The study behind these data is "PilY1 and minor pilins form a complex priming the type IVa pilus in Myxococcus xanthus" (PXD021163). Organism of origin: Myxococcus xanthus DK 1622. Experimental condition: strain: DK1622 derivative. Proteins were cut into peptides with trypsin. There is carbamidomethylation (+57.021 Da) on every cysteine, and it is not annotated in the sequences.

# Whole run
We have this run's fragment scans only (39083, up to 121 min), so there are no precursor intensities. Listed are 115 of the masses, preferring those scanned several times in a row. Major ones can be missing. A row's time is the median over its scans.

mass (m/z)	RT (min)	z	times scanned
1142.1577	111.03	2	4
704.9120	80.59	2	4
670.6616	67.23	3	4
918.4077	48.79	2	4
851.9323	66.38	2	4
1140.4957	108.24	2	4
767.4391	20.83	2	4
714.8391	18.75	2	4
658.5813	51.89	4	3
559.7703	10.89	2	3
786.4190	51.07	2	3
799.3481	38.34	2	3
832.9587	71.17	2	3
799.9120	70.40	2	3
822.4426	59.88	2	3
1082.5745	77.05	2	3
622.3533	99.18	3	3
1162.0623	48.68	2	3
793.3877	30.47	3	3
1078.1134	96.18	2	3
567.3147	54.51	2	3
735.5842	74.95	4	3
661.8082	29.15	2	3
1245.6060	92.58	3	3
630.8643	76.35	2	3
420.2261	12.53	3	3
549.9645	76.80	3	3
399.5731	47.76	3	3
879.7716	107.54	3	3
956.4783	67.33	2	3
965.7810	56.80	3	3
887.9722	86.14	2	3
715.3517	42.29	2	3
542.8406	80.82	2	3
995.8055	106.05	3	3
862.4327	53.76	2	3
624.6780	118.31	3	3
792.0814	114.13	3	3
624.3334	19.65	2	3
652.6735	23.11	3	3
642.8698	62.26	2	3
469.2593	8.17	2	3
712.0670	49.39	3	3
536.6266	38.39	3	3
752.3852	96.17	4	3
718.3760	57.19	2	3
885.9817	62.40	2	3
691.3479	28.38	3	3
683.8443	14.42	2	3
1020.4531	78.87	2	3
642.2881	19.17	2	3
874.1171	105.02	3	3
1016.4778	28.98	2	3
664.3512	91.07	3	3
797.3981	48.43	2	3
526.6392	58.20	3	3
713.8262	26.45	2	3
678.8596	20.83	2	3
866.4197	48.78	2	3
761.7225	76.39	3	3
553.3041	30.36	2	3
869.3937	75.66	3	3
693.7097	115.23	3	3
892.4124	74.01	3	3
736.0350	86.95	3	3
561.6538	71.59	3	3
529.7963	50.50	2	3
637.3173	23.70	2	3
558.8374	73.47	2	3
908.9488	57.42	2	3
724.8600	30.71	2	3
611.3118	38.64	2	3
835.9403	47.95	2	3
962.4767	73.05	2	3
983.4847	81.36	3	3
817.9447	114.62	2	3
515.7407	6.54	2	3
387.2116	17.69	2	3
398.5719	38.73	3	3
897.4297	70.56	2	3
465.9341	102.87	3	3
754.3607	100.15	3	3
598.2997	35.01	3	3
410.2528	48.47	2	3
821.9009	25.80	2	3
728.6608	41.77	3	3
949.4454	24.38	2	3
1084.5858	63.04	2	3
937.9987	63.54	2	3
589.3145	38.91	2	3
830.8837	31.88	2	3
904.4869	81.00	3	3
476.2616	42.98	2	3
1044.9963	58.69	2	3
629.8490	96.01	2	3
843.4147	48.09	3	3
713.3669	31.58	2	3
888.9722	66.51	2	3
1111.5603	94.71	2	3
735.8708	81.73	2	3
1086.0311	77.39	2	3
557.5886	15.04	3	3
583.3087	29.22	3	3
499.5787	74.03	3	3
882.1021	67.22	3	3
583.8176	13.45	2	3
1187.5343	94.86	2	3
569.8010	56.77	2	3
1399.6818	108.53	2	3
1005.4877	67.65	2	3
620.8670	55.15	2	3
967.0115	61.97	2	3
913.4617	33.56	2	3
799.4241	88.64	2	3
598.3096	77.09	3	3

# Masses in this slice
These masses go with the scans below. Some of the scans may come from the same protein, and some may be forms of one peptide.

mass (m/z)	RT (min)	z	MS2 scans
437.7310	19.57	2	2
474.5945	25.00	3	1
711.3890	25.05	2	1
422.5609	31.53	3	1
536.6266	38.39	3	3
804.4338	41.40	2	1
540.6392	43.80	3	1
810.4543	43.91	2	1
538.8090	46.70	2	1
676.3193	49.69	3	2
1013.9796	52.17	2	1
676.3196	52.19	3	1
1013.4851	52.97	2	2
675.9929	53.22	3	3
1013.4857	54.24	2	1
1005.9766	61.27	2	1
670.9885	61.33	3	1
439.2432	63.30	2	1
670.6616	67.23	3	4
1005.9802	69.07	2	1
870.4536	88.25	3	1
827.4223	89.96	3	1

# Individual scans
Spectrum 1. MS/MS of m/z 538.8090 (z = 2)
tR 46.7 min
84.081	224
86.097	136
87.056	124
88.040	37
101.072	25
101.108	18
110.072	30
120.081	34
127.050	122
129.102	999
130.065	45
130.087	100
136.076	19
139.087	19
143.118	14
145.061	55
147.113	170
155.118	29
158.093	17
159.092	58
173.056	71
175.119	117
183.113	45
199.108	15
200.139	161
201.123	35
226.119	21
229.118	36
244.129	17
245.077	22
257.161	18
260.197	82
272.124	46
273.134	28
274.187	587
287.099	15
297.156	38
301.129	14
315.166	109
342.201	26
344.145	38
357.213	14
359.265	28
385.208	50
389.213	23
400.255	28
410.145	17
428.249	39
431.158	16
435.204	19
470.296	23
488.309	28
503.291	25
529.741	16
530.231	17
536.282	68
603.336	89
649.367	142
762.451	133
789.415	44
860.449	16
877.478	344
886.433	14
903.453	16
ID: AKDILFDVR, almost certain
From: Chaperonin GroEL 2 (groEL2, Q1D2S1)
Marked peaks:
84.081,imm. K-NH3
86.097,imm. L/I
88.040,imm. D
101.108,imm. K
120.081,imm. F
158.093,y1-NH3
175.119,y1
183.113,b2-NH3
200.139,b2
201.123,internal DI-CO
229.118,internal DI
244.129,internal KD
257.161,y2-NH3
274.187,y2
297.156,b3-H2O
315.166,b3
342.201,internal DIL
357.213,internal KDI
389.213,y3
400.255,a4
428.249,b4
470.296,internal KDIL
503.291,y8(2+)
536.282,y4
649.367,y5
762.451,y6
860.449,y7-NH3
877.478,y7
Looks chimeric with: GDNWDEVIK/2 at m/z 538.26, with y1 147.113, b2 173.056, y2 260.197, b3 287.099, y3 359.265, y4 488.309, y5 603.336, y6 789.415, y7 903.453

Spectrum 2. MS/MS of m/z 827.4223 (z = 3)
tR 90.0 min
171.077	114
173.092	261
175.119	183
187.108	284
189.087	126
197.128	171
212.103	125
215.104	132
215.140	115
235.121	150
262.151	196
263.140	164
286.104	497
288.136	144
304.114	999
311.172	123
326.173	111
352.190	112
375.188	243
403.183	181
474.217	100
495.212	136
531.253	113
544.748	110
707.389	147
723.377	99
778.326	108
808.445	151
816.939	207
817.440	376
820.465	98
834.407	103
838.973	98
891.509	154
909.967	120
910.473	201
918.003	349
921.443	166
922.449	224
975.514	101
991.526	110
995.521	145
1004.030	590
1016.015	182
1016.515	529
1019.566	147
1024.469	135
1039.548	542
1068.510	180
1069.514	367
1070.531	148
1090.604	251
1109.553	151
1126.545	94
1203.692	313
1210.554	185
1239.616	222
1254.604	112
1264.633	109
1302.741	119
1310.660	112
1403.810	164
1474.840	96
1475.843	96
ID: TSDVAGDGTTTATVLAQAIFREGAK, highly likely
From: Chaperonin GroEL 2 (groEL2, Q1D2S1)
Marked peaks:
171.077,b2-H2O
173.092,internal TA
187.108,internal DV-CO
189.087,b2
215.104,internal DV
286.104,b3-H2O
304.114,b3
375.188,a4
403.183,b4
474.217,b5
707.389,y6
820.465,y7
838.973,y16(2+)
891.509,y8
918.003,y18(2+)
975.514,y19(2+)
995.521,y20-NH3(2+)
1004.030,y20(2+)
1019.566,y9
1039.548,y21(2+)
1090.604,y10
1203.692,y11
1302.741,y12
1403.810,y13
1474.840,y14
1475.843,y14 13C

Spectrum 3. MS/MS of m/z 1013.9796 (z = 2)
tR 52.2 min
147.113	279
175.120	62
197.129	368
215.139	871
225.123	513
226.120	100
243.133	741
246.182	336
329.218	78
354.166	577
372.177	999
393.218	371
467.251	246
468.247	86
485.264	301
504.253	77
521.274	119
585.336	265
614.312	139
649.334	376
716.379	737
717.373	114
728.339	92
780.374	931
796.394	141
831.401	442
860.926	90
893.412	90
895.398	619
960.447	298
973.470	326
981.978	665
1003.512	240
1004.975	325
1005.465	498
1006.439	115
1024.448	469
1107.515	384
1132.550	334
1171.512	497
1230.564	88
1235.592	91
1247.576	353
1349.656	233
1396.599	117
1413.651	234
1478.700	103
ID: EIELENKFEN(+0.98)MGAQM(+15.99)VK, almost certain
From: Chaperonin GroEL 2 (groEL2, Q1D2S1)
Marked peaks:
147.113,y1
215.139,a2
225.123,b2-H2O
243.133,b2
246.182,y2
329.218,y3-CH4SO
354.166,b3-H2O
372.177,b3
393.218,y3
467.251,b4-H2O
485.264,b4
504.253,y4-NH3
521.274,y4
585.336,y6-CH4SO
614.312,b5
649.334,y6
716.379,y7-CH4SO
728.339,b6
780.374,y7
831.401,y8-CH4SO
895.398,y8
960.447,y9-CH4SO
981.978,p-CH4SO(2+)
1003.512,b8
1004.975,p-H2O(2+)
1005.465,p-NH3(2+)
1006.439,y9-H2O
1024.448,y9
1107.515,y10-CH4SO
1132.550,b9
1171.512,y10
1230.564,b10-NH3
1247.576,b10
1349.656,y12-CH4SO
1413.651,y12
1478.700,y13-CH4SO

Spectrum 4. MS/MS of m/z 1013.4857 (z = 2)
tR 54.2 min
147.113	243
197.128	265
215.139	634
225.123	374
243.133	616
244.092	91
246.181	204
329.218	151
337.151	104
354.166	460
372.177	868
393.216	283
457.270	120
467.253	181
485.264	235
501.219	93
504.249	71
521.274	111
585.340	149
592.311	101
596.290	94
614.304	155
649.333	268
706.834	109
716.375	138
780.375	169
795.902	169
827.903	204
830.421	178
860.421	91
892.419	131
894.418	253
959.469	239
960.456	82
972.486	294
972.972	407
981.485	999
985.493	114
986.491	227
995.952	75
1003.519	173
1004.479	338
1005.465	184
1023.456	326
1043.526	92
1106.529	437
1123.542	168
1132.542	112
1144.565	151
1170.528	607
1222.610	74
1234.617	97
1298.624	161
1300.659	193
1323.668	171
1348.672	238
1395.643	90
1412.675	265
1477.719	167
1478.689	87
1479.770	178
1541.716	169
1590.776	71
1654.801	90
Against scan 3, this peptide measures about 0.99 Da lighter. Recurring here: scan 3's b8, b9, y1, y2, y3, y4, y6 and y7. Shifted by that mass: scan 3's y8 to 894.418, y9 to 1023.456, y10 to 1170.528, y12 to 1412.675.
ID: EIELENKFENMGAQM(+15.99)VK, almost certain
From: Chaperonin GroEL 2 (groEL2, Q1D2S1)
Marked peaks:
147.113,y1
215.139,a2
225.123,b2-H2O
243.133,b2
244.092,internal EN
246.181,y2
329.218,y3-CH4SO
354.166,b3-H2O
372.177,b3
393.216,y3
467.253,b4-H2O
485.264,b4
504.249,y4-NH3
521.274,y4
592.311,y5
596.290,b5-H2O
614.304,b5
649.333,y6
706.834,y12(2+)
716.375,y7-CH4SO
780.375,y7
795.902,y14-CH4SO(2+)
827.903,y14(2+)
830.421,y8-CH4SO
860.421,y15-CH4SO(2+)
892.419,y15(2+)
894.418,y8
981.485,p-CH4SO(2+)
985.493,b8-H2O
986.491,b8-NH3
1003.519,b8
1004.479,p-H2O(2+)
1005.465,y9-H2O
1023.456,y9
1106.529,y10-CH4SO
1132.542,b9
1170.528,y10
1234.617,y11-CH4SO
1298.624,y11
1348.672,y12-CH4SO
1395.643,y12-NH3
1412.675,y12
1477.719,y13-CH4SO
1541.716,y13
1654.801,y14

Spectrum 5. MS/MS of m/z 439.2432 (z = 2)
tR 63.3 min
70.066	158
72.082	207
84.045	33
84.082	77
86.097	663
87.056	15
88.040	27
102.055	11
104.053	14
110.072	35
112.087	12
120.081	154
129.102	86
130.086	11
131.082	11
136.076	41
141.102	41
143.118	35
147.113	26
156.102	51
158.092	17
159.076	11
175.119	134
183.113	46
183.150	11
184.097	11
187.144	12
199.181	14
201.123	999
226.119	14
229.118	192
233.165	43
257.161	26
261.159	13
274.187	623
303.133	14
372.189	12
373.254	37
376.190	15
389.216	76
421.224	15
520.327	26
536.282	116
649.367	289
Relative to scan 1, the neutral mass is about 199.13 Da lighter. The peaks in common include scan 1's y1, y2, y3, y4 and y5. Moved by the same mass: scan 1's b4 to 229.118 (b2 here).
ID: DILFDVR, almost certain
From: Chaperonin GroEL 2 (groEL2, Q1D2S1)
Marked peaks:
72.082,imm. V
86.097,imm. L/I
88.040,a1
112.087,imm. R-NH3
120.081,imm. F
158.092,y1-NH3
175.119,y1
201.123,a2
229.118,b2
233.165,internal LF-CO
257.161,y2-NH3
261.159,internal LF
274.187,y2
372.189,y3-NH3
376.190,internal LFD
389.216,y3
536.282,y4
649.367,y5

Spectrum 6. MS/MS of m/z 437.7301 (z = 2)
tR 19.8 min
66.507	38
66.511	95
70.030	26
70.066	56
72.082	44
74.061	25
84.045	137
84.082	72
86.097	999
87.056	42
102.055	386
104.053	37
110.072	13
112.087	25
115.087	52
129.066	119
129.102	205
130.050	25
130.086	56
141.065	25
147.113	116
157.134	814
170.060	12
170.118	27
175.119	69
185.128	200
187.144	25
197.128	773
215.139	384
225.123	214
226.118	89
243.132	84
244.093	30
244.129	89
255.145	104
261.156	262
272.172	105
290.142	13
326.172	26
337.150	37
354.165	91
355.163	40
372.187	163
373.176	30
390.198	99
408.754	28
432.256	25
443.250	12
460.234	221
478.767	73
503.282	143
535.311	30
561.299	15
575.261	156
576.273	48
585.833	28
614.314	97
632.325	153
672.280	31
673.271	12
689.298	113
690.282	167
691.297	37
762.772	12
Against scan 4, this peptide measures about 1151.51 Da lighter. The peaks in common include scan 4's b2 and y1. Moved by the same mass: that scan's y12 to 261.156 (y2 here), y13 to 390.198 (y3 here), y14 to 503.282 (y4 here).
ID: EIELENK, almost certain
From: Chaperonin GroEL 2 (groEL2, Q1D2S1)
Marked peaks:
84.045,imm. E-H2O
84.082,imm. K-NH3
86.097,imm. L/I
87.056,imm. N
102.055,a1
129.102,y1-H2O
130.086,y1-NH3
147.113,y1
215.139,a2
225.123,b2-H2O
243.132,b2
244.093,internal EN
244.129,y2-NH3
261.156,y2
354.165,b3-H2O
372.187,y3-H2O
390.198,y3
503.282,y4
632.325,y5

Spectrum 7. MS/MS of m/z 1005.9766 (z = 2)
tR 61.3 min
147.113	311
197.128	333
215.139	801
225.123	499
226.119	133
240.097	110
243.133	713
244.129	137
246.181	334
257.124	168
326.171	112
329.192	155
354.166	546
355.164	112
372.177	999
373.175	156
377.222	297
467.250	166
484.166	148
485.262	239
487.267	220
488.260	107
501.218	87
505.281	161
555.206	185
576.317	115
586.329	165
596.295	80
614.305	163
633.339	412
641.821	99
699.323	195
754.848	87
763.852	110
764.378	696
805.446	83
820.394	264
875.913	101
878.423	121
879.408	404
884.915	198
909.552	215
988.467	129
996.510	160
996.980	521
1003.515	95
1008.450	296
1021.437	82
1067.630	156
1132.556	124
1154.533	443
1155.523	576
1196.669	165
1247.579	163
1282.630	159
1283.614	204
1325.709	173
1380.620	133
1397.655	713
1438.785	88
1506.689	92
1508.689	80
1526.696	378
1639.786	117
Compared with scan 3, the neutral mass is about 16.01 Da lighter. Shared peaks include that scan's b3, b4, b5, b8, b9, b10, y1 and y2. Moved by the same mass: that scan's y3 to 377.222, y4 to 505.281, y6 to 633.339, y7 to 764.378, y8 to 879.408.
ID: EIELENKFEN(+0.98)MGAQMVK, almost certain
From: Chaperonin GroEL 2 (groEL2, Q1D2S1)
Marked peaks:
147.113,y1
215.139,a2
225.123,b2-H2O
243.133,b2
246.181,y2
257.124,internal GAQ
354.166,b3-H2O
372.177,b3
377.222,y3
467.250,b4-H2O
485.262,b4
487.267,y4-H2O
505.281,y4
576.317,y5
596.295,b5-H2O
614.305,b5
633.339,y6
754.848,y13-H2O(2+)
763.852,y13(2+)
764.378,y7
820.394,y14(2+)
875.913,y15-H2O(2+)
879.408,y8
884.915,y15(2+)
996.980,p-H2O(2+)
1003.515,b8
1008.450,y9
1132.556,b9
1155.523,y10
1247.579,b10
1283.614,y11
1380.620,y12-NH3
1397.655,y12
1506.689,b13
1508.689,y13-H2O
1526.696,y13
1639.786,y14

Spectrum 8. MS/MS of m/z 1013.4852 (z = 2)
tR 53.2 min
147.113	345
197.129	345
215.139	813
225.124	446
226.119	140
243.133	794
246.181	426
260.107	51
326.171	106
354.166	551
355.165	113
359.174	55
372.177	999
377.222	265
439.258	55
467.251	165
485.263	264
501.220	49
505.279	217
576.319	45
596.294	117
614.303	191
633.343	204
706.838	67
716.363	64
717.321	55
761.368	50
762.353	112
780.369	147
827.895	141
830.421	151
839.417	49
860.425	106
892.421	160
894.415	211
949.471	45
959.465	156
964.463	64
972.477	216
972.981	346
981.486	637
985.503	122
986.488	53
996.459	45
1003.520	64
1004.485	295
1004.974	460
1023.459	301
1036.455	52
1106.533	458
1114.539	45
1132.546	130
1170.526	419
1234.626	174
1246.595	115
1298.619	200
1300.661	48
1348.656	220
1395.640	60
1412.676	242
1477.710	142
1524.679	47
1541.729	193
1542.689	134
Same precursor as scan 4. A modification may sit on another residue here, which would move the fragments between the two sites. The peaks in common include scan 4's y9, y10, y11, y12, y12(2+), y13, y14(2+) and y15(2+).
ID: EIELENKFENM(+15.99)GAQMVK, almost certain
From: Chaperonin GroEL 2 (groEL2, Q1D2S1)
Marked peaks:
147.113,y1
215.139,a2
225.124,b2-H2O
243.133,b2
246.181,y2
260.107,internal QM
354.166,b3-H2O
359.174,internal QMV
372.177,b3
377.222,y3
467.251,b4-H2O
485.263,b4
505.279,y4
576.319,y5
596.294,b5-H2O
614.303,b5
633.343,y6
706.838,y12(2+)
717.321,b12-NH3(2+)
762.353,y13-H2O(2+)
780.369,y7
827.895,y14(2+)
830.421,y8-CH4SO
839.417,b7-NH3
860.425,y15-CH4SO(2+)
892.421,y15(2+)
894.415,y8
959.465,y9-CH4SO
981.486,p-CH4SO(2+)
985.503,b8-H2O
986.488,b8-NH3
1003.520,b8
1004.485,p-H2O(2+)
1004.974,p-NH3(2+)
1023.459,y9
1106.533,y10-CH4SO
1114.539,b9-H2O
1132.546,b9
1170.526,y10
1234.626,y11-CH4SO
1246.595,b10
1298.619,y11
1395.640,y12-NH3
1412.676,y12
1477.710,y13-CH4SO
1524.679,y13-NH3
1541.729,y13

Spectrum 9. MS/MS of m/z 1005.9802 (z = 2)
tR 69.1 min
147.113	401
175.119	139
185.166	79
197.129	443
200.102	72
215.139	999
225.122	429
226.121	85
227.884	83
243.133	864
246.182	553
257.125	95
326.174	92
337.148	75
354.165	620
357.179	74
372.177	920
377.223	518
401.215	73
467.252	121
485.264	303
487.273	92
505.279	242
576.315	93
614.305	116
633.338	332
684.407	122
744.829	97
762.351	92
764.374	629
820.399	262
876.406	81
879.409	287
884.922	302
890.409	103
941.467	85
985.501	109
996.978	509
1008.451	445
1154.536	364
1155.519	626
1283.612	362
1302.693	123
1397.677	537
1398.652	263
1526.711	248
The same precursor as scan 7, but 8 min later. Recurring here: scan 7's y8, y9, y10, y11, y12, y13, y14(2+) and y15(2+).
ID: EIELENKFEN(+0.98)MGAQMVK, almost certain
From: Chaperonin GroEL 2 (groEL2, Q1D2S1)
Marked peaks:
147.113,y1
200.102,internal AQ
215.139,a2
225.122,b2-H2O
243.133,b2
246.182,y2
257.125,internal GAQ
354.165,b3-H2O
357.179,internal LEN
372.177,b3
377.223,y3
467.252,b4-H2O
485.264,b4
487.273,y4-H2O
505.279,y4
576.315,y5
614.305,b5
633.338,y6
744.829,b13-H2O(2+)
764.374,y7
820.399,y14(2+)
876.406,y15-NH3(2+)
879.409,y8
884.922,y15(2+)
941.467,y16(2+)
985.501,b8-H2O
996.978,p-H2O(2+)
1008.451,y9
1155.519,y10
1283.612,y11
1397.677,y12
1526.711,y13

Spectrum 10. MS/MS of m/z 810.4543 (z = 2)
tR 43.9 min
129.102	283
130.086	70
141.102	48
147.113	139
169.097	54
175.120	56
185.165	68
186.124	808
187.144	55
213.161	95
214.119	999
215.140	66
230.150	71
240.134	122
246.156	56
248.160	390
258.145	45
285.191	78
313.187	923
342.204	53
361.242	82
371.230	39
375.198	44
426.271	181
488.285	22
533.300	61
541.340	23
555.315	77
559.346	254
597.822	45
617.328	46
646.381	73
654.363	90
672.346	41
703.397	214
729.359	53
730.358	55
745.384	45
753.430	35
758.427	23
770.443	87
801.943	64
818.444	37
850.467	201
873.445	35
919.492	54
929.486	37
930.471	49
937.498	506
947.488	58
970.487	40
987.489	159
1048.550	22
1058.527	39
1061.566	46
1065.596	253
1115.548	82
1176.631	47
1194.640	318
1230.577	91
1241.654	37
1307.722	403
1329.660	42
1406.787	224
ID: NVVIEKSFGSPTITK, almost certain
From: Chaperonin GroEL 2 (groEL2, Q1D2S1) (or a close relative)
Marked peaks:
129.102,y1-H2O
130.086,y1-NH3
147.113,y1
185.165,internal VI-CO
186.124,a2
187.144,internal TI-CO
213.161,internal VI
214.119,b2
215.140,internal TI
230.150,y2-H2O
240.134,internal EK-H2O
248.160,y2
258.145,internal EK
285.191,a3
313.187,b3
342.204,internal VIE
361.242,y3
371.230,internal IEK
426.271,b4
533.300,y10(2+)
541.340,y5-H2O
555.315,b5
559.346,y5
597.822,y11(2+)
646.381,y6
654.363,y12(2+)
703.397,y7
753.430,y14(2+)
770.443,b7
801.943,p-NH3(2+)
850.467,y8
919.492,y9-H2O
937.498,y9
1061.566,b10
1065.596,y10
1176.631,y11-H2O
1194.640,y11
1241.654,b12-H2O
1307.722,y12
1406.787,y13

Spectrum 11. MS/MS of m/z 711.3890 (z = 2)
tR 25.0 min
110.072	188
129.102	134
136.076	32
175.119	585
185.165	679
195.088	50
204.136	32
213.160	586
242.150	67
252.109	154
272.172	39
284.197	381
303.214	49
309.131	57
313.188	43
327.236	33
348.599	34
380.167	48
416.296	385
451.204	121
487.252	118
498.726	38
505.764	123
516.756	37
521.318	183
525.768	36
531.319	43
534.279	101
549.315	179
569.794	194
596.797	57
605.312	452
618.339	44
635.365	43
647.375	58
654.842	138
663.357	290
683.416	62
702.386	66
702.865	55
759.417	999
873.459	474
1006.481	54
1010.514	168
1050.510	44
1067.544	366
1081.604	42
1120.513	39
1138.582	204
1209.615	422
ID: LVAAGHNPMDIKR, almost certain
From: Chaperonin GroEL 2 (groEL2, Q1D2S1)
Marked peaks:
110.072,imm. H
175.119,y1
185.165,a2
195.088,internal GH
213.160,b2
242.150,internal VAA
252.109,internal HN
284.197,b3
303.214,y2
309.131,internal GHN
380.167,internal AGHN
416.296,y3
505.764,y8(2+)
521.318,a6
525.768,y9-NH3(2+)
531.319,y4
534.279,y9(2+)
549.315,b6
569.794,y10(2+)
596.797,y11-NH3(2+)
605.312,y11(2+)
635.365,a7
654.842,y12(2+)
663.357,b7
702.386,p-H2O(2+)
759.417,y6
873.459,y7
1006.481,b10
1010.514,y8
1050.510,y9-NH3
1067.544,y9
1138.582,y10
1209.615,y11

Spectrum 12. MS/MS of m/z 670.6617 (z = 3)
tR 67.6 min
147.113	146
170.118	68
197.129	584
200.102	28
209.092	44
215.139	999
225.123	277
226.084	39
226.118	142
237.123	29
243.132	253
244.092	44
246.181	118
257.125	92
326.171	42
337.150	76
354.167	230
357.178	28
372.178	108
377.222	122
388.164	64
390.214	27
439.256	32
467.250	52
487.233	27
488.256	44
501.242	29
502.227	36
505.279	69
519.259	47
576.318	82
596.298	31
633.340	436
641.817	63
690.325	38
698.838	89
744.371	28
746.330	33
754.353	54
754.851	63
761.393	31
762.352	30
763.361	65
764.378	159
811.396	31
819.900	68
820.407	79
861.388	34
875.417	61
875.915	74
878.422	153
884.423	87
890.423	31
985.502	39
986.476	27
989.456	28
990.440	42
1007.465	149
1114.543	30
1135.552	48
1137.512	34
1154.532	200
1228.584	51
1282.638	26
Against scan 7, this peptide measures about 0.98 Da lighter. Shared peaks include that scan's b3, y1, y2, y3, y4, y5, y6 and y7. Shifted by that mass, divided by the ion's charge: scan 7's y8 to 878.422, y9 to 1007.465, y10 to 1154.532, y11 to 1282.638, y13(2+) to 763.361.
ID: EIELENKFENMGAQMVK, almost certain
From: Chaperonin GroEL 2 (groEL2, Q1D2S1)
Marked peaks:
147.113,y1
200.102,internal AQ
215.139,a2
225.123,b2-H2O
226.084,internal EN-H2O
243.132,b2
244.092,internal EN
246.181,y2
257.125,internal GAQ
354.167,b3-H2O
357.178,internal LEN
372.178,b3
377.222,y3
388.164,internal MGAQ
390.214,internal NKF
467.250,b4-H2O
488.256,y4-NH3
505.279,y4
519.259,internal ENKF
576.318,y5
596.298,b5-H2O
633.340,y6
641.817,y11(2+)
690.325,y12-NH3(2+)
698.838,y12(2+)
754.353,y13-H2O(2+)
754.851,y13-NH3(2+)
763.361,y13(2+)
764.378,y7
811.396,y14-NH3(2+)
819.900,y14(2+)
820.407,y14(2+) 13C
861.388,y8-NH3
875.417,y15-H2O(2+)
875.915,y15-NH3(2+)
878.422,y8
884.423,y15(2+)
985.502,b8-H2O
986.476,b8-NH3
989.456,y9-H2O
990.440,y9-NH3
1007.465,y9
1114.543,b9-H2O
1137.512,y10-NH3
1154.532,y10
1228.584,b10-H2O
1282.638,y11

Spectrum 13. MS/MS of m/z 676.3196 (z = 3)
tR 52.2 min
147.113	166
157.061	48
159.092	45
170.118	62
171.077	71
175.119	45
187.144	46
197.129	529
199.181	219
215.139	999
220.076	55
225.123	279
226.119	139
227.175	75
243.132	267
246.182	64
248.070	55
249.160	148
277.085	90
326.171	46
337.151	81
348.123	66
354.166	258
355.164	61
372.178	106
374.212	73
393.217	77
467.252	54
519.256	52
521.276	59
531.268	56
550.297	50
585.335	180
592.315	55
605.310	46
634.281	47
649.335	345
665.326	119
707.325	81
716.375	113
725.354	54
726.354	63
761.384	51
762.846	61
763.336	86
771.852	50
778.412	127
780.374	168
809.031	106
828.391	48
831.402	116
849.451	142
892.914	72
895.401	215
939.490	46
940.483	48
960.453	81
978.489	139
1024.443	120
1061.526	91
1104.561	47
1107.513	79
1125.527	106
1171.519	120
The same neutral mass as scan 3, at another charge and at about the same time. Recurring here: that scan's y2, y3, y4, y6, y7, y8, y9 and y10.
ID: EIELENKFEN(+0.98)MGAQM(+15.99)VK, almost certain
From: Chaperonin GroEL 2 (groEL2, Q1D2S1)
Marked peaks:
147.113,y1
215.139,a2
225.123,b2-H2O
243.132,b2
246.182,y2
354.166,b3-H2O
372.178,b3
393.217,y3
467.252,b4-H2O
519.256,internal ENKF
521.276,y4
585.335,y6-CH4SO
592.315,y5
649.335,y6
707.325,y12(2+)
716.375,y7-CH4SO
762.846,y13-H2O(2+)
771.852,y13(2+)
780.374,y7
828.391,y14(2+)
831.402,y8-CH4SO
892.914,y15(2+)
895.401,y8
960.453,y9-CH4SO
1024.443,y9
1107.513,y10-CH4SO
1171.519,y10

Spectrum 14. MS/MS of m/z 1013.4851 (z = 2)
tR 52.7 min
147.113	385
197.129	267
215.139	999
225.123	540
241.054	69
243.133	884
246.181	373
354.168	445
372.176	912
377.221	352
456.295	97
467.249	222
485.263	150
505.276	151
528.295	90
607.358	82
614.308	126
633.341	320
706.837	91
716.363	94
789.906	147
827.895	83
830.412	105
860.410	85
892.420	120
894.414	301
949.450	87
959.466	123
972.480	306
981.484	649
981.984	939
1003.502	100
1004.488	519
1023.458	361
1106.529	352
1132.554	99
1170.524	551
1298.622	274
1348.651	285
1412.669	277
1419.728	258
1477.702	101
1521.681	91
The same precursor as scan 8. Recurring here: that scan's y8, y9, y10, y11, y12, y12(2+), y14(2+) and y15(2+).
ID: EIELENKFENM(+15.99)GAQMVK, almost certain
From: Chaperonin GroEL 2 (groEL2, Q1D2S1)
Marked peaks:
147.113,y1
215.139,a2
225.123,b2-H2O
243.133,b2
246.181,y2
354.168,b3-H2O
372.176,b3
377.221,y3
467.249,b4-H2O
485.263,b4
505.276,y4
614.308,b5
633.341,y6
706.837,y12(2+)
827.895,y14(2+)
830.412,y8-CH4SO
892.420,y15(2+)
894.414,y8
959.466,y9-CH4SO
981.484,p-CH4SO(2+)
981.984,p-CH4SO(2+) 13C
1003.502,b8
1004.488,p-H2O(2+)
1023.458,y9
1106.529,y10-CH4SO
1132.554,b9
1170.524,y10
1298.622,y11
1412.669,y12
1477.702,y13-CH4SO
1521.681,b13

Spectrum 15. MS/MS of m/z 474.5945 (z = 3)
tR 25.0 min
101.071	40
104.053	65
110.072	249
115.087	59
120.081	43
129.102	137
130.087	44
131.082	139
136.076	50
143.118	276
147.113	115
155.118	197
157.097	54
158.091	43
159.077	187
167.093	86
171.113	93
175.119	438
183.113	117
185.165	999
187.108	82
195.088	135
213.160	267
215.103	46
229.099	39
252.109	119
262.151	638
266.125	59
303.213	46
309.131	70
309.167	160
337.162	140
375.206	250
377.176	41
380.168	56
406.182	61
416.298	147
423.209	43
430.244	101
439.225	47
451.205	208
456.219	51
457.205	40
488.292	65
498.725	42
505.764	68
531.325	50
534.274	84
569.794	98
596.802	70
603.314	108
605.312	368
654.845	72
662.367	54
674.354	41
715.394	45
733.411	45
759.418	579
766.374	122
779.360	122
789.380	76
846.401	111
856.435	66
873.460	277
The same neutral mass as scan 11, at another charge and at about the same time. Shared peaks include scan 11's y4, y6, y7, y8(2+), y9(2+), y10(2+), y11(2+) and y12(2+).
ID: LVAAGHNPMDIKR, almost certain
From: Chaperonin GroEL 2 (groEL2, Q1D2S1)
Marked peaks:
104.053,imm. M
110.072,imm. H
143.118,internal VA-CO
158.091,y1-NH3
167.093,internal GH-CO
171.113,internal VA
175.119,y1
185.165,a2
195.088,internal GH
213.160,b2
229.099,internal PM
252.109,internal HN
266.125,internal AGH
303.213,y2
309.131,internal GHN
337.162,internal AAGH
380.168,internal AGHN
406.182,internal GHNP
416.298,y3
505.764,y8(2+)
531.325,y4
534.274,y9(2+)
569.794,y10(2+)
596.802,y11-NH3(2+)
605.312,y11(2+)
654.845,y12(2+)
662.367,y5
759.418,y6
856.435,y7-NH3
873.460,y7

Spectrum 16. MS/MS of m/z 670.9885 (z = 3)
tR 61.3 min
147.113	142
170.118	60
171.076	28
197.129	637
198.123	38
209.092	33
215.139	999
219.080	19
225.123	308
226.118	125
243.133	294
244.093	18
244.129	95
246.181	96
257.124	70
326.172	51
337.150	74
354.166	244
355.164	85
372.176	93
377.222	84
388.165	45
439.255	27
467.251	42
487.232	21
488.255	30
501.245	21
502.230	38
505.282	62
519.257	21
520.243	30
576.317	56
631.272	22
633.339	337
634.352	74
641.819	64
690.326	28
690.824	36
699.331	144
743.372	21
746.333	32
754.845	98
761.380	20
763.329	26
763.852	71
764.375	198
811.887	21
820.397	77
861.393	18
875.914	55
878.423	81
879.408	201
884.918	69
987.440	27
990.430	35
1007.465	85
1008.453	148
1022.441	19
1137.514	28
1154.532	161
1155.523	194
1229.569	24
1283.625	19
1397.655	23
Same neutral mass as scan 9, in a different charge state, but 8 min earlier. A modification may sit on another residue here, which would move the fragments between the two sites. The peaks in common include that scan's y3, y4, y5, y6, y7, y12, y14(2+) and y15(2+).
ID: EIELEN(+0.98)KFENMGAQMVK, highly likely; or EIELENKFEN(+0.98)MGAQMVK, less likely
Same sequence; the site is what is uncertain.
From: Chaperonin GroEL 2 (groEL2, Q1D2S1)
Marked peaks for the leading candidate:
147.113,y1
215.139,a2
225.123,b2-H2O
243.133,b2
244.093,internal EN
244.129,internal N(+0.98)K
246.181,y2
257.124,internal GAQ
354.166,b3-H2O
372.176,b3
377.222,y3
388.165,internal MGAQ
467.251,b4-H2O
488.255,y4-NH3
505.282,y4
519.257,internal KFEN
520.243,internal EN(+0.98)KF
576.317,y5
633.339,y6
641.819,y11(2+)
690.326,y12-H2O(2+)
690.824,y12-NH3(2+)
699.331,y12(2+)
754.845,y13-H2O(2+)
763.852,y13(2+)
764.375,y7
811.887,y14-NH3(2+)
820.397,y14(2+)
861.393,y8-NH3
875.914,y15-H2O(2+)
878.423,y8
884.918,y15(2+)
990.430,y9-NH3
1007.465,y9
1137.514,y10-NH3
1154.532,y10
1229.569,b10-H2O
1397.655,y12

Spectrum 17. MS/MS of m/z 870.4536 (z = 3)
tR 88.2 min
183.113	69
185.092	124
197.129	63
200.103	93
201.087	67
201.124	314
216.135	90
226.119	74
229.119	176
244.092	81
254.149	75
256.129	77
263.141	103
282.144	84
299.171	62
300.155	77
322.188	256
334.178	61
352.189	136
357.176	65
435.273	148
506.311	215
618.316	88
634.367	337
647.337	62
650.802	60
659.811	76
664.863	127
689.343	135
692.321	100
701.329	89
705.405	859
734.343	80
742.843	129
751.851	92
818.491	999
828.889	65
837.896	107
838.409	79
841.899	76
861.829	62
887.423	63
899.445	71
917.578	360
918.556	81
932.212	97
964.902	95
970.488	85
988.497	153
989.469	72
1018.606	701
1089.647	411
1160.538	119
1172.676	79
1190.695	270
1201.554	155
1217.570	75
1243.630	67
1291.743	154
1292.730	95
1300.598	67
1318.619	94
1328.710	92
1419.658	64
ID: EVASKTSDVAGDGTTTATVLAQAIFR, almost certain
From: Chaperonin GroEL 2 (groEL2, Q1D2S1)
Marked peaks:
200.103,internal AQ
201.124,a2
216.135,internal SK
229.119,b2
244.092,internal AGD
282.144,b3-H2O
300.155,b3
322.188,y2
352.189,b7(2+)
435.273,y3
506.311,y4
634.367,y5
650.802,b14-H2O(2+)
659.811,b14(2+)
701.329,b15-H2O(2+)
705.405,y6
751.851,b16-H2O(2+)
818.491,y7
837.896,b18-H2O(2+)
887.423,b19-H2O(2+)
899.445,b9-H2O
970.488,b10-H2O
988.497,b10
1018.606,y9
1089.647,y10
1160.538,b12
1172.676,y11-H2O
1190.695,y11
1217.570,b13
1291.743,y12
1300.598,b14-H2O
1318.619,b14
1419.658,b15

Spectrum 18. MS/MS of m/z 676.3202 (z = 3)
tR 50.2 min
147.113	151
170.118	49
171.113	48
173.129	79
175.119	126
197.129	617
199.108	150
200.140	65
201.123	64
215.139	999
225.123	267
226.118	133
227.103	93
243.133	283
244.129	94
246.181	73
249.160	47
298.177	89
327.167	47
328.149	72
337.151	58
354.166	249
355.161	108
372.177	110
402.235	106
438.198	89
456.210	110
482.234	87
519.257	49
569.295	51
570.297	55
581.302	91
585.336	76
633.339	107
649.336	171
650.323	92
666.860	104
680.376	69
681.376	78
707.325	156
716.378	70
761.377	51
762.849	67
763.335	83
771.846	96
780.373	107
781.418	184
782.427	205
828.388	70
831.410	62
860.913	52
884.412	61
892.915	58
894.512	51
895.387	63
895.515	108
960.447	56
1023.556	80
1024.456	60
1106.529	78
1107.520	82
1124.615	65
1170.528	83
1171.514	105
Same precursor as scan 13, but 2 min earlier. Recurring here: that scan's y7, y8, y9, y10, y12(2+), y13(2+), y14(2+) and y15(2+).
ID: EIELENKFEN(+0.98)MGAQM(+15.99)VK, more likely than not; or EIELENKFEN(+0.98)M(+15.99)GAQMVK, less likely; or EIELEN(+0.98)KFENMGAQM(+15.99)VK, less likely
Same sequence; the site is what is uncertain.
From: Chaperonin GroEL 2 (groEL2, Q1D2S1)
Marked peaks for the leading candidate:
147.113,y1
215.139,a2
225.123,b2-H2O
243.133,b2
246.181,y2
354.166,b3-H2O
372.177,b3
519.257,internal ENKF
585.336,y6-CH4SO
649.336,y6
707.325,y12(2+)
716.378,y7-CH4SO
762.849,y13-H2O(2+)
763.335,y7-NH3
771.846,y13(2+)
780.373,y7
828.388,y14(2+)
860.913,y15-CH4SO(2+)
884.412,y15-NH3(2+)
892.915,y15(2+)
895.387,y8
960.447,y9-CH4SO
1024.456,y9
1107.520,y10-CH4SO
1171.514,y10

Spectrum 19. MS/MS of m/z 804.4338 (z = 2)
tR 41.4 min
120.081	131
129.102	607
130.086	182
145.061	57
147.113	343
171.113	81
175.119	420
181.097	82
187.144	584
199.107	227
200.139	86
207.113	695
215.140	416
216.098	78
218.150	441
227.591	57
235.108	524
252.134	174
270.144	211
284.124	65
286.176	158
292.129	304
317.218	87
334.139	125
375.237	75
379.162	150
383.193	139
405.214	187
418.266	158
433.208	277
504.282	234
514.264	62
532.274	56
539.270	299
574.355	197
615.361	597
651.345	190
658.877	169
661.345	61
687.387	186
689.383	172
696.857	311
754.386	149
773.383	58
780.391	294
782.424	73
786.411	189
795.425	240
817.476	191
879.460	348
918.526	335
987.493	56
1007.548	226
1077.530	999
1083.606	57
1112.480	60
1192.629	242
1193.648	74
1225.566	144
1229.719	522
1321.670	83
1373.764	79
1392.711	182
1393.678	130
ID: SFGSPTITKDGVTVAK, almost certain
From: Chaperonin GroEL 2 (groEL2, Q1D2S1) (or a close relative)
Marked peaks:
120.081,imm. F
129.102,y1-H2O
130.086,y1-NH3
145.061,internal GS
147.113,y1
171.113,internal VA
181.097,internal PT-H2O
199.107,internal PT
200.139,y2-H2O
207.113,a2
218.150,y2
235.108,b2
292.129,b3
317.218,y3
379.162,b4
418.266,y4
574.355,y6
615.361,y12(2+)
658.877,y13(2+)
687.387,y14(2+)
689.383,y7
773.383,b8-H2O
795.425,p-H2O(2+)
817.476,y8
918.526,y9
1229.719,y12
1373.764,y14
Looks chimeric with: TLAEGQKVEFEVTR/2 at m/z 803.93, with y1 175.119, b2 215.140, b3 286.176, y3 375.237, y4 504.282, y5 651.345, y6 780.391, y7 879.460, y8 1007.548, y10 1192.629, y11 1321.670, y12 1392.711

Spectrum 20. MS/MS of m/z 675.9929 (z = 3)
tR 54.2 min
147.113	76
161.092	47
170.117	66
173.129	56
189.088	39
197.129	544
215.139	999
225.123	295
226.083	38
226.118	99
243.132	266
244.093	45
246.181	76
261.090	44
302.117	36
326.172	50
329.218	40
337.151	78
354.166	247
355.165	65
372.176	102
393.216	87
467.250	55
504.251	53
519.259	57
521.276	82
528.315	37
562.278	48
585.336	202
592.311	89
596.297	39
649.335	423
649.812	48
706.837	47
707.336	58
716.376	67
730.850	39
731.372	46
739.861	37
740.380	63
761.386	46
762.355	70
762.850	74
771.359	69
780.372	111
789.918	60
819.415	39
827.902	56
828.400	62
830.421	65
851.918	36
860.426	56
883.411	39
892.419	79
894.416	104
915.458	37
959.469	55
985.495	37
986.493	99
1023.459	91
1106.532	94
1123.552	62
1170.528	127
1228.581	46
The same neutral mass as scan 4, in a different charge state and at about the same time. Shared peaks include scan 4's y6, y7, y8, y9, y10, y12(2+), y14(2+) and y15(2+).
ID: EIELENKFENMGAQM(+15.99)VK, almost certain
From: Chaperonin GroEL 2 (groEL2, Q1D2S1)
Marked peaks:
147.113,y1
215.139,a2
225.123,b2-H2O
226.083,internal EN-H2O
243.132,b2
244.093,internal EN
246.181,y2
329.218,y3-CH4SO
354.166,b3-H2O
372.176,b3
393.216,y3
467.250,b4-H2O
504.251,y4-NH3
519.259,internal ENKF
521.276,y4
528.315,y5-CH4SO
585.336,y6-CH4SO
592.311,y5
596.297,b5-H2O
649.335,y6
649.812,y11(2+)
706.837,y12(2+)
707.336,y12(2+) 13C
716.376,y7-CH4SO
762.355,y13-H2O(2+)
762.850,y13-NH3(2+)
771.359,y13(2+)
780.372,y7
827.902,y14(2+)
828.400,y14(2+) 13C
830.421,y8-CH4SO
860.426,y15-CH4SO(2+)
883.411,y15-H2O(2+)
892.419,y15(2+)
894.416,y8
985.495,b8-H2O
986.493,b8-NH3
1023.459,y9
1106.532,y10-CH4SO
1170.528,y10
1228.581,b10-H2O

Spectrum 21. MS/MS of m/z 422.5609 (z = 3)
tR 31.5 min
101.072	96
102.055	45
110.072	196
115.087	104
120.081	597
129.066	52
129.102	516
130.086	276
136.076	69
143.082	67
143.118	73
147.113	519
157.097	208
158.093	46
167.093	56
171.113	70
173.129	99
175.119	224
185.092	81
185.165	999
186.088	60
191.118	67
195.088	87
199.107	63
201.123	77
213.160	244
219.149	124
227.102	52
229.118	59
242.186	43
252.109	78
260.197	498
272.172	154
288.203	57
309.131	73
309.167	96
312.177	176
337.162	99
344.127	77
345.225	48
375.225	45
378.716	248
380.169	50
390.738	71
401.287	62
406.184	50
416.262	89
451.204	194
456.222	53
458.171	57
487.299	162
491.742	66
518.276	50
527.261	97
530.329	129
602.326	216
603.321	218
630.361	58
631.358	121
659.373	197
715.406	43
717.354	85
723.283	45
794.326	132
Relative to scan 15, this peptide measures about 156.10 Da lighter. Recurring here: scan 15's b2. Moved by the same mass: scan 15's y2 to 147.113 (y1 here), y3 to 260.197 (y2 here), y4 to 375.225 (y3 here), y6 to 603.321 (y5 here), y7 to 717.354 (y6 here).
ID: LVAAGHNPMDIK, almost certain
From: Chaperonin GroEL 2 (groEL2, Q1D2S1)
Marked peaks:
110.072,imm. H
129.102,y1-H2O
130.086,y1-NH3
147.113,y1
185.165,a2
213.160,b2
242.186,y2-H2O
260.197,y2
309.131,internal GHN
337.162,internal AAGH
344.127,internal PMD
375.225,y3
380.169,internal AGHN
406.184,internal GHNP
456.222,y8(2+)
458.171,internal NPMD
491.742,y9(2+)
527.261,y10(2+)
603.321,y5
717.354,y6

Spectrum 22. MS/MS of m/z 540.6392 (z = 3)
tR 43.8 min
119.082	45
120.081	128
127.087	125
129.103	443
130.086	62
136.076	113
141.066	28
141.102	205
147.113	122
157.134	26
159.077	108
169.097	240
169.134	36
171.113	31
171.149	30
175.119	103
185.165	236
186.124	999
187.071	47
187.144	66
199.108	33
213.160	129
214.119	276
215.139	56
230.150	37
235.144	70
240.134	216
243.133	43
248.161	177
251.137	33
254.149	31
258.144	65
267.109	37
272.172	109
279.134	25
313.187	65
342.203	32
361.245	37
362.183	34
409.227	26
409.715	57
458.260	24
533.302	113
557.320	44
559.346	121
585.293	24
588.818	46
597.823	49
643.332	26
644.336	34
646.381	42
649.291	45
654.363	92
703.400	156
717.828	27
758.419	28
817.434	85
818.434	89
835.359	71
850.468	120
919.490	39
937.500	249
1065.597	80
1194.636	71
Same neutral mass as scan 10, at another charge and at about the same time. Recurring here: scan 10's y7, y8, y9, y10, y10(2+), y11, y11(2+) and y12(2+).
ID: NVVIEKSFGSPTITK, almost certain
From: Chaperonin GroEL 2 (groEL2, Q1D2S1) (or a close relative)
Marked peaks:
120.081,imm. F
129.103,y1-H2O
130.086,y1-NH3
147.113,y1
171.113,internal PT-CO
185.165,internal VI-CO
186.124,a2
187.144,internal TI-CO
199.108,internal PT
213.160,internal VI
214.119,b2
215.139,internal TI
230.150,y2-H2O
240.134,internal EK-H2O
243.133,internal IE
248.161,y2
258.144,internal EK
313.187,b3
342.203,internal VIE
361.245,y3
458.260,internal IEKS
533.302,y10(2+)
559.346,y5
588.818,y11-H2O(2+)
597.823,y11(2+)
646.381,y6
654.363,y12(2+)
703.400,y7
850.468,y8
919.490,y9-H2O
937.500,y9
1065.597,y10
1194.636,y11

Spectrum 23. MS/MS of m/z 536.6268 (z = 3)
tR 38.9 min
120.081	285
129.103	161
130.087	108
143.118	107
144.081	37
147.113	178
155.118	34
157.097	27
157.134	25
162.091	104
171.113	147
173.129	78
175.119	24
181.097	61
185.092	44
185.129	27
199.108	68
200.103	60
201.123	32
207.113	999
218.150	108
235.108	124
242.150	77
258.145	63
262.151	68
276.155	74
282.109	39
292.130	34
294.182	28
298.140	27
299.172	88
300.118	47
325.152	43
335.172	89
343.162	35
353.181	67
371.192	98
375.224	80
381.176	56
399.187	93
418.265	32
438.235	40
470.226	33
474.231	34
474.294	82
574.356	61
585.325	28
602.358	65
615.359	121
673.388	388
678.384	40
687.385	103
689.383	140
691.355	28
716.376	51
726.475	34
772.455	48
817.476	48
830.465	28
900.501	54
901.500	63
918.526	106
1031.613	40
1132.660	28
The same neutral mass as scan 19, at another charge, but 2 min earlier. The peaks in common include that scan's y2, y4, y6, y7, y8, y9, y12(2+) and y14(2+).
ID: SFGSPTITKDGVTVAK, almost certain
From: Chaperonin GroEL 2 (groEL2, Q1D2S1) (or a close relative)
Marked peaks:
120.081,imm. F
129.103,y1-H2O
130.087,y1-NH3
143.118,internal VA-CO
147.113,y1
157.097,internal GV
171.113,internal VA
181.097,internal PT-H2O
185.092,internal SP
199.108,internal PT
201.123,y2-NH3
207.113,a2
218.150,y2
235.108,b2
258.145,internal GVT
292.130,b3
343.162,internal GSPT
418.265,y4
574.356,y6
615.359,y12(2+)
678.384,y14-H2O(2+)
687.385,y14(2+)
689.383,y7
817.476,y8
901.500,y9-NH3
918.526,y9
1031.613,y10
1132.660,y11

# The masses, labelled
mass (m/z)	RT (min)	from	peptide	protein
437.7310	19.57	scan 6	EIELENK	groEL2
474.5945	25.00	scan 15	LVAAGHNPMDIKR	groEL2
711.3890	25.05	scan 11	LVAAGHNPMDIKR	groEL2
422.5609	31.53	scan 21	LVAAGHNPMDIK	groEL2
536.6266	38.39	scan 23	SFGSPTITKDGVTVAK	groEL2 (or a close relative)
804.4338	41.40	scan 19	SFGSPTITKDGVTVAK	groEL2 (or a close relative)
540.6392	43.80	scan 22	NVVIEKSFGSPTITK	groEL2 (or a close relative)
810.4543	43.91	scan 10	NVVIEKSFGSPTITK	groEL2 (or a close relative)
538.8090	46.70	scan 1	AKDILFDVR	groEL2
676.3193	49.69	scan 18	EIELENKFEN(+0.98)MGAQM(+15.99)VK (site uncertain)	groEL2
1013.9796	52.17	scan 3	EIELENKFEN(+0.98)MGAQM(+15.99)VK	groEL2
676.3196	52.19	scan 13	EIELENKFEN(+0.98)MGAQM(+15.99)VK	groEL2
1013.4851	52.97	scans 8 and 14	EIELENKFENM(+15.99)GAQMVK	groEL2
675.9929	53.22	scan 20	EIELENKFENMGAQM(+15.99)VK	groEL2
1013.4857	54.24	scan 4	EIELENKFENMGAQM(+15.99)VK	groEL2
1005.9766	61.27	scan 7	EIELENKFEN(+0.98)MGAQMVK	groEL2
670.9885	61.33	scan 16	EIELEN(+0.98)KFENMGAQMVK (site uncertain)	groEL2
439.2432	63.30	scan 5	DILFDVR	groEL2
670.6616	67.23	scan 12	EIELENKFENMGAQMVK	groEL2
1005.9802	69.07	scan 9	EIELENKFEN(+0.98)MGAQMVK	groEL2
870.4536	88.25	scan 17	EVASKTSDVAGDGTTTATVLAQAIFR	groEL2
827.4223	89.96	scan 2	TSDVAGDGTTTATVLAQAIFREGAK	groEL2

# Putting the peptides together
- Scans 1, 2, 3, 4, 5, 6, 7, 8, 9, 10, 11, 12, 13, 14, 15, 16, 17, 18, 19, 20, 21, 22 and 23: 10 peptides of Chaperonin GroEL 2 (groEL2, Q1D2S1). These scans cover residues 2-10 and 36-117 of its 549 residues. 2 of the peptides could also come from a close relative.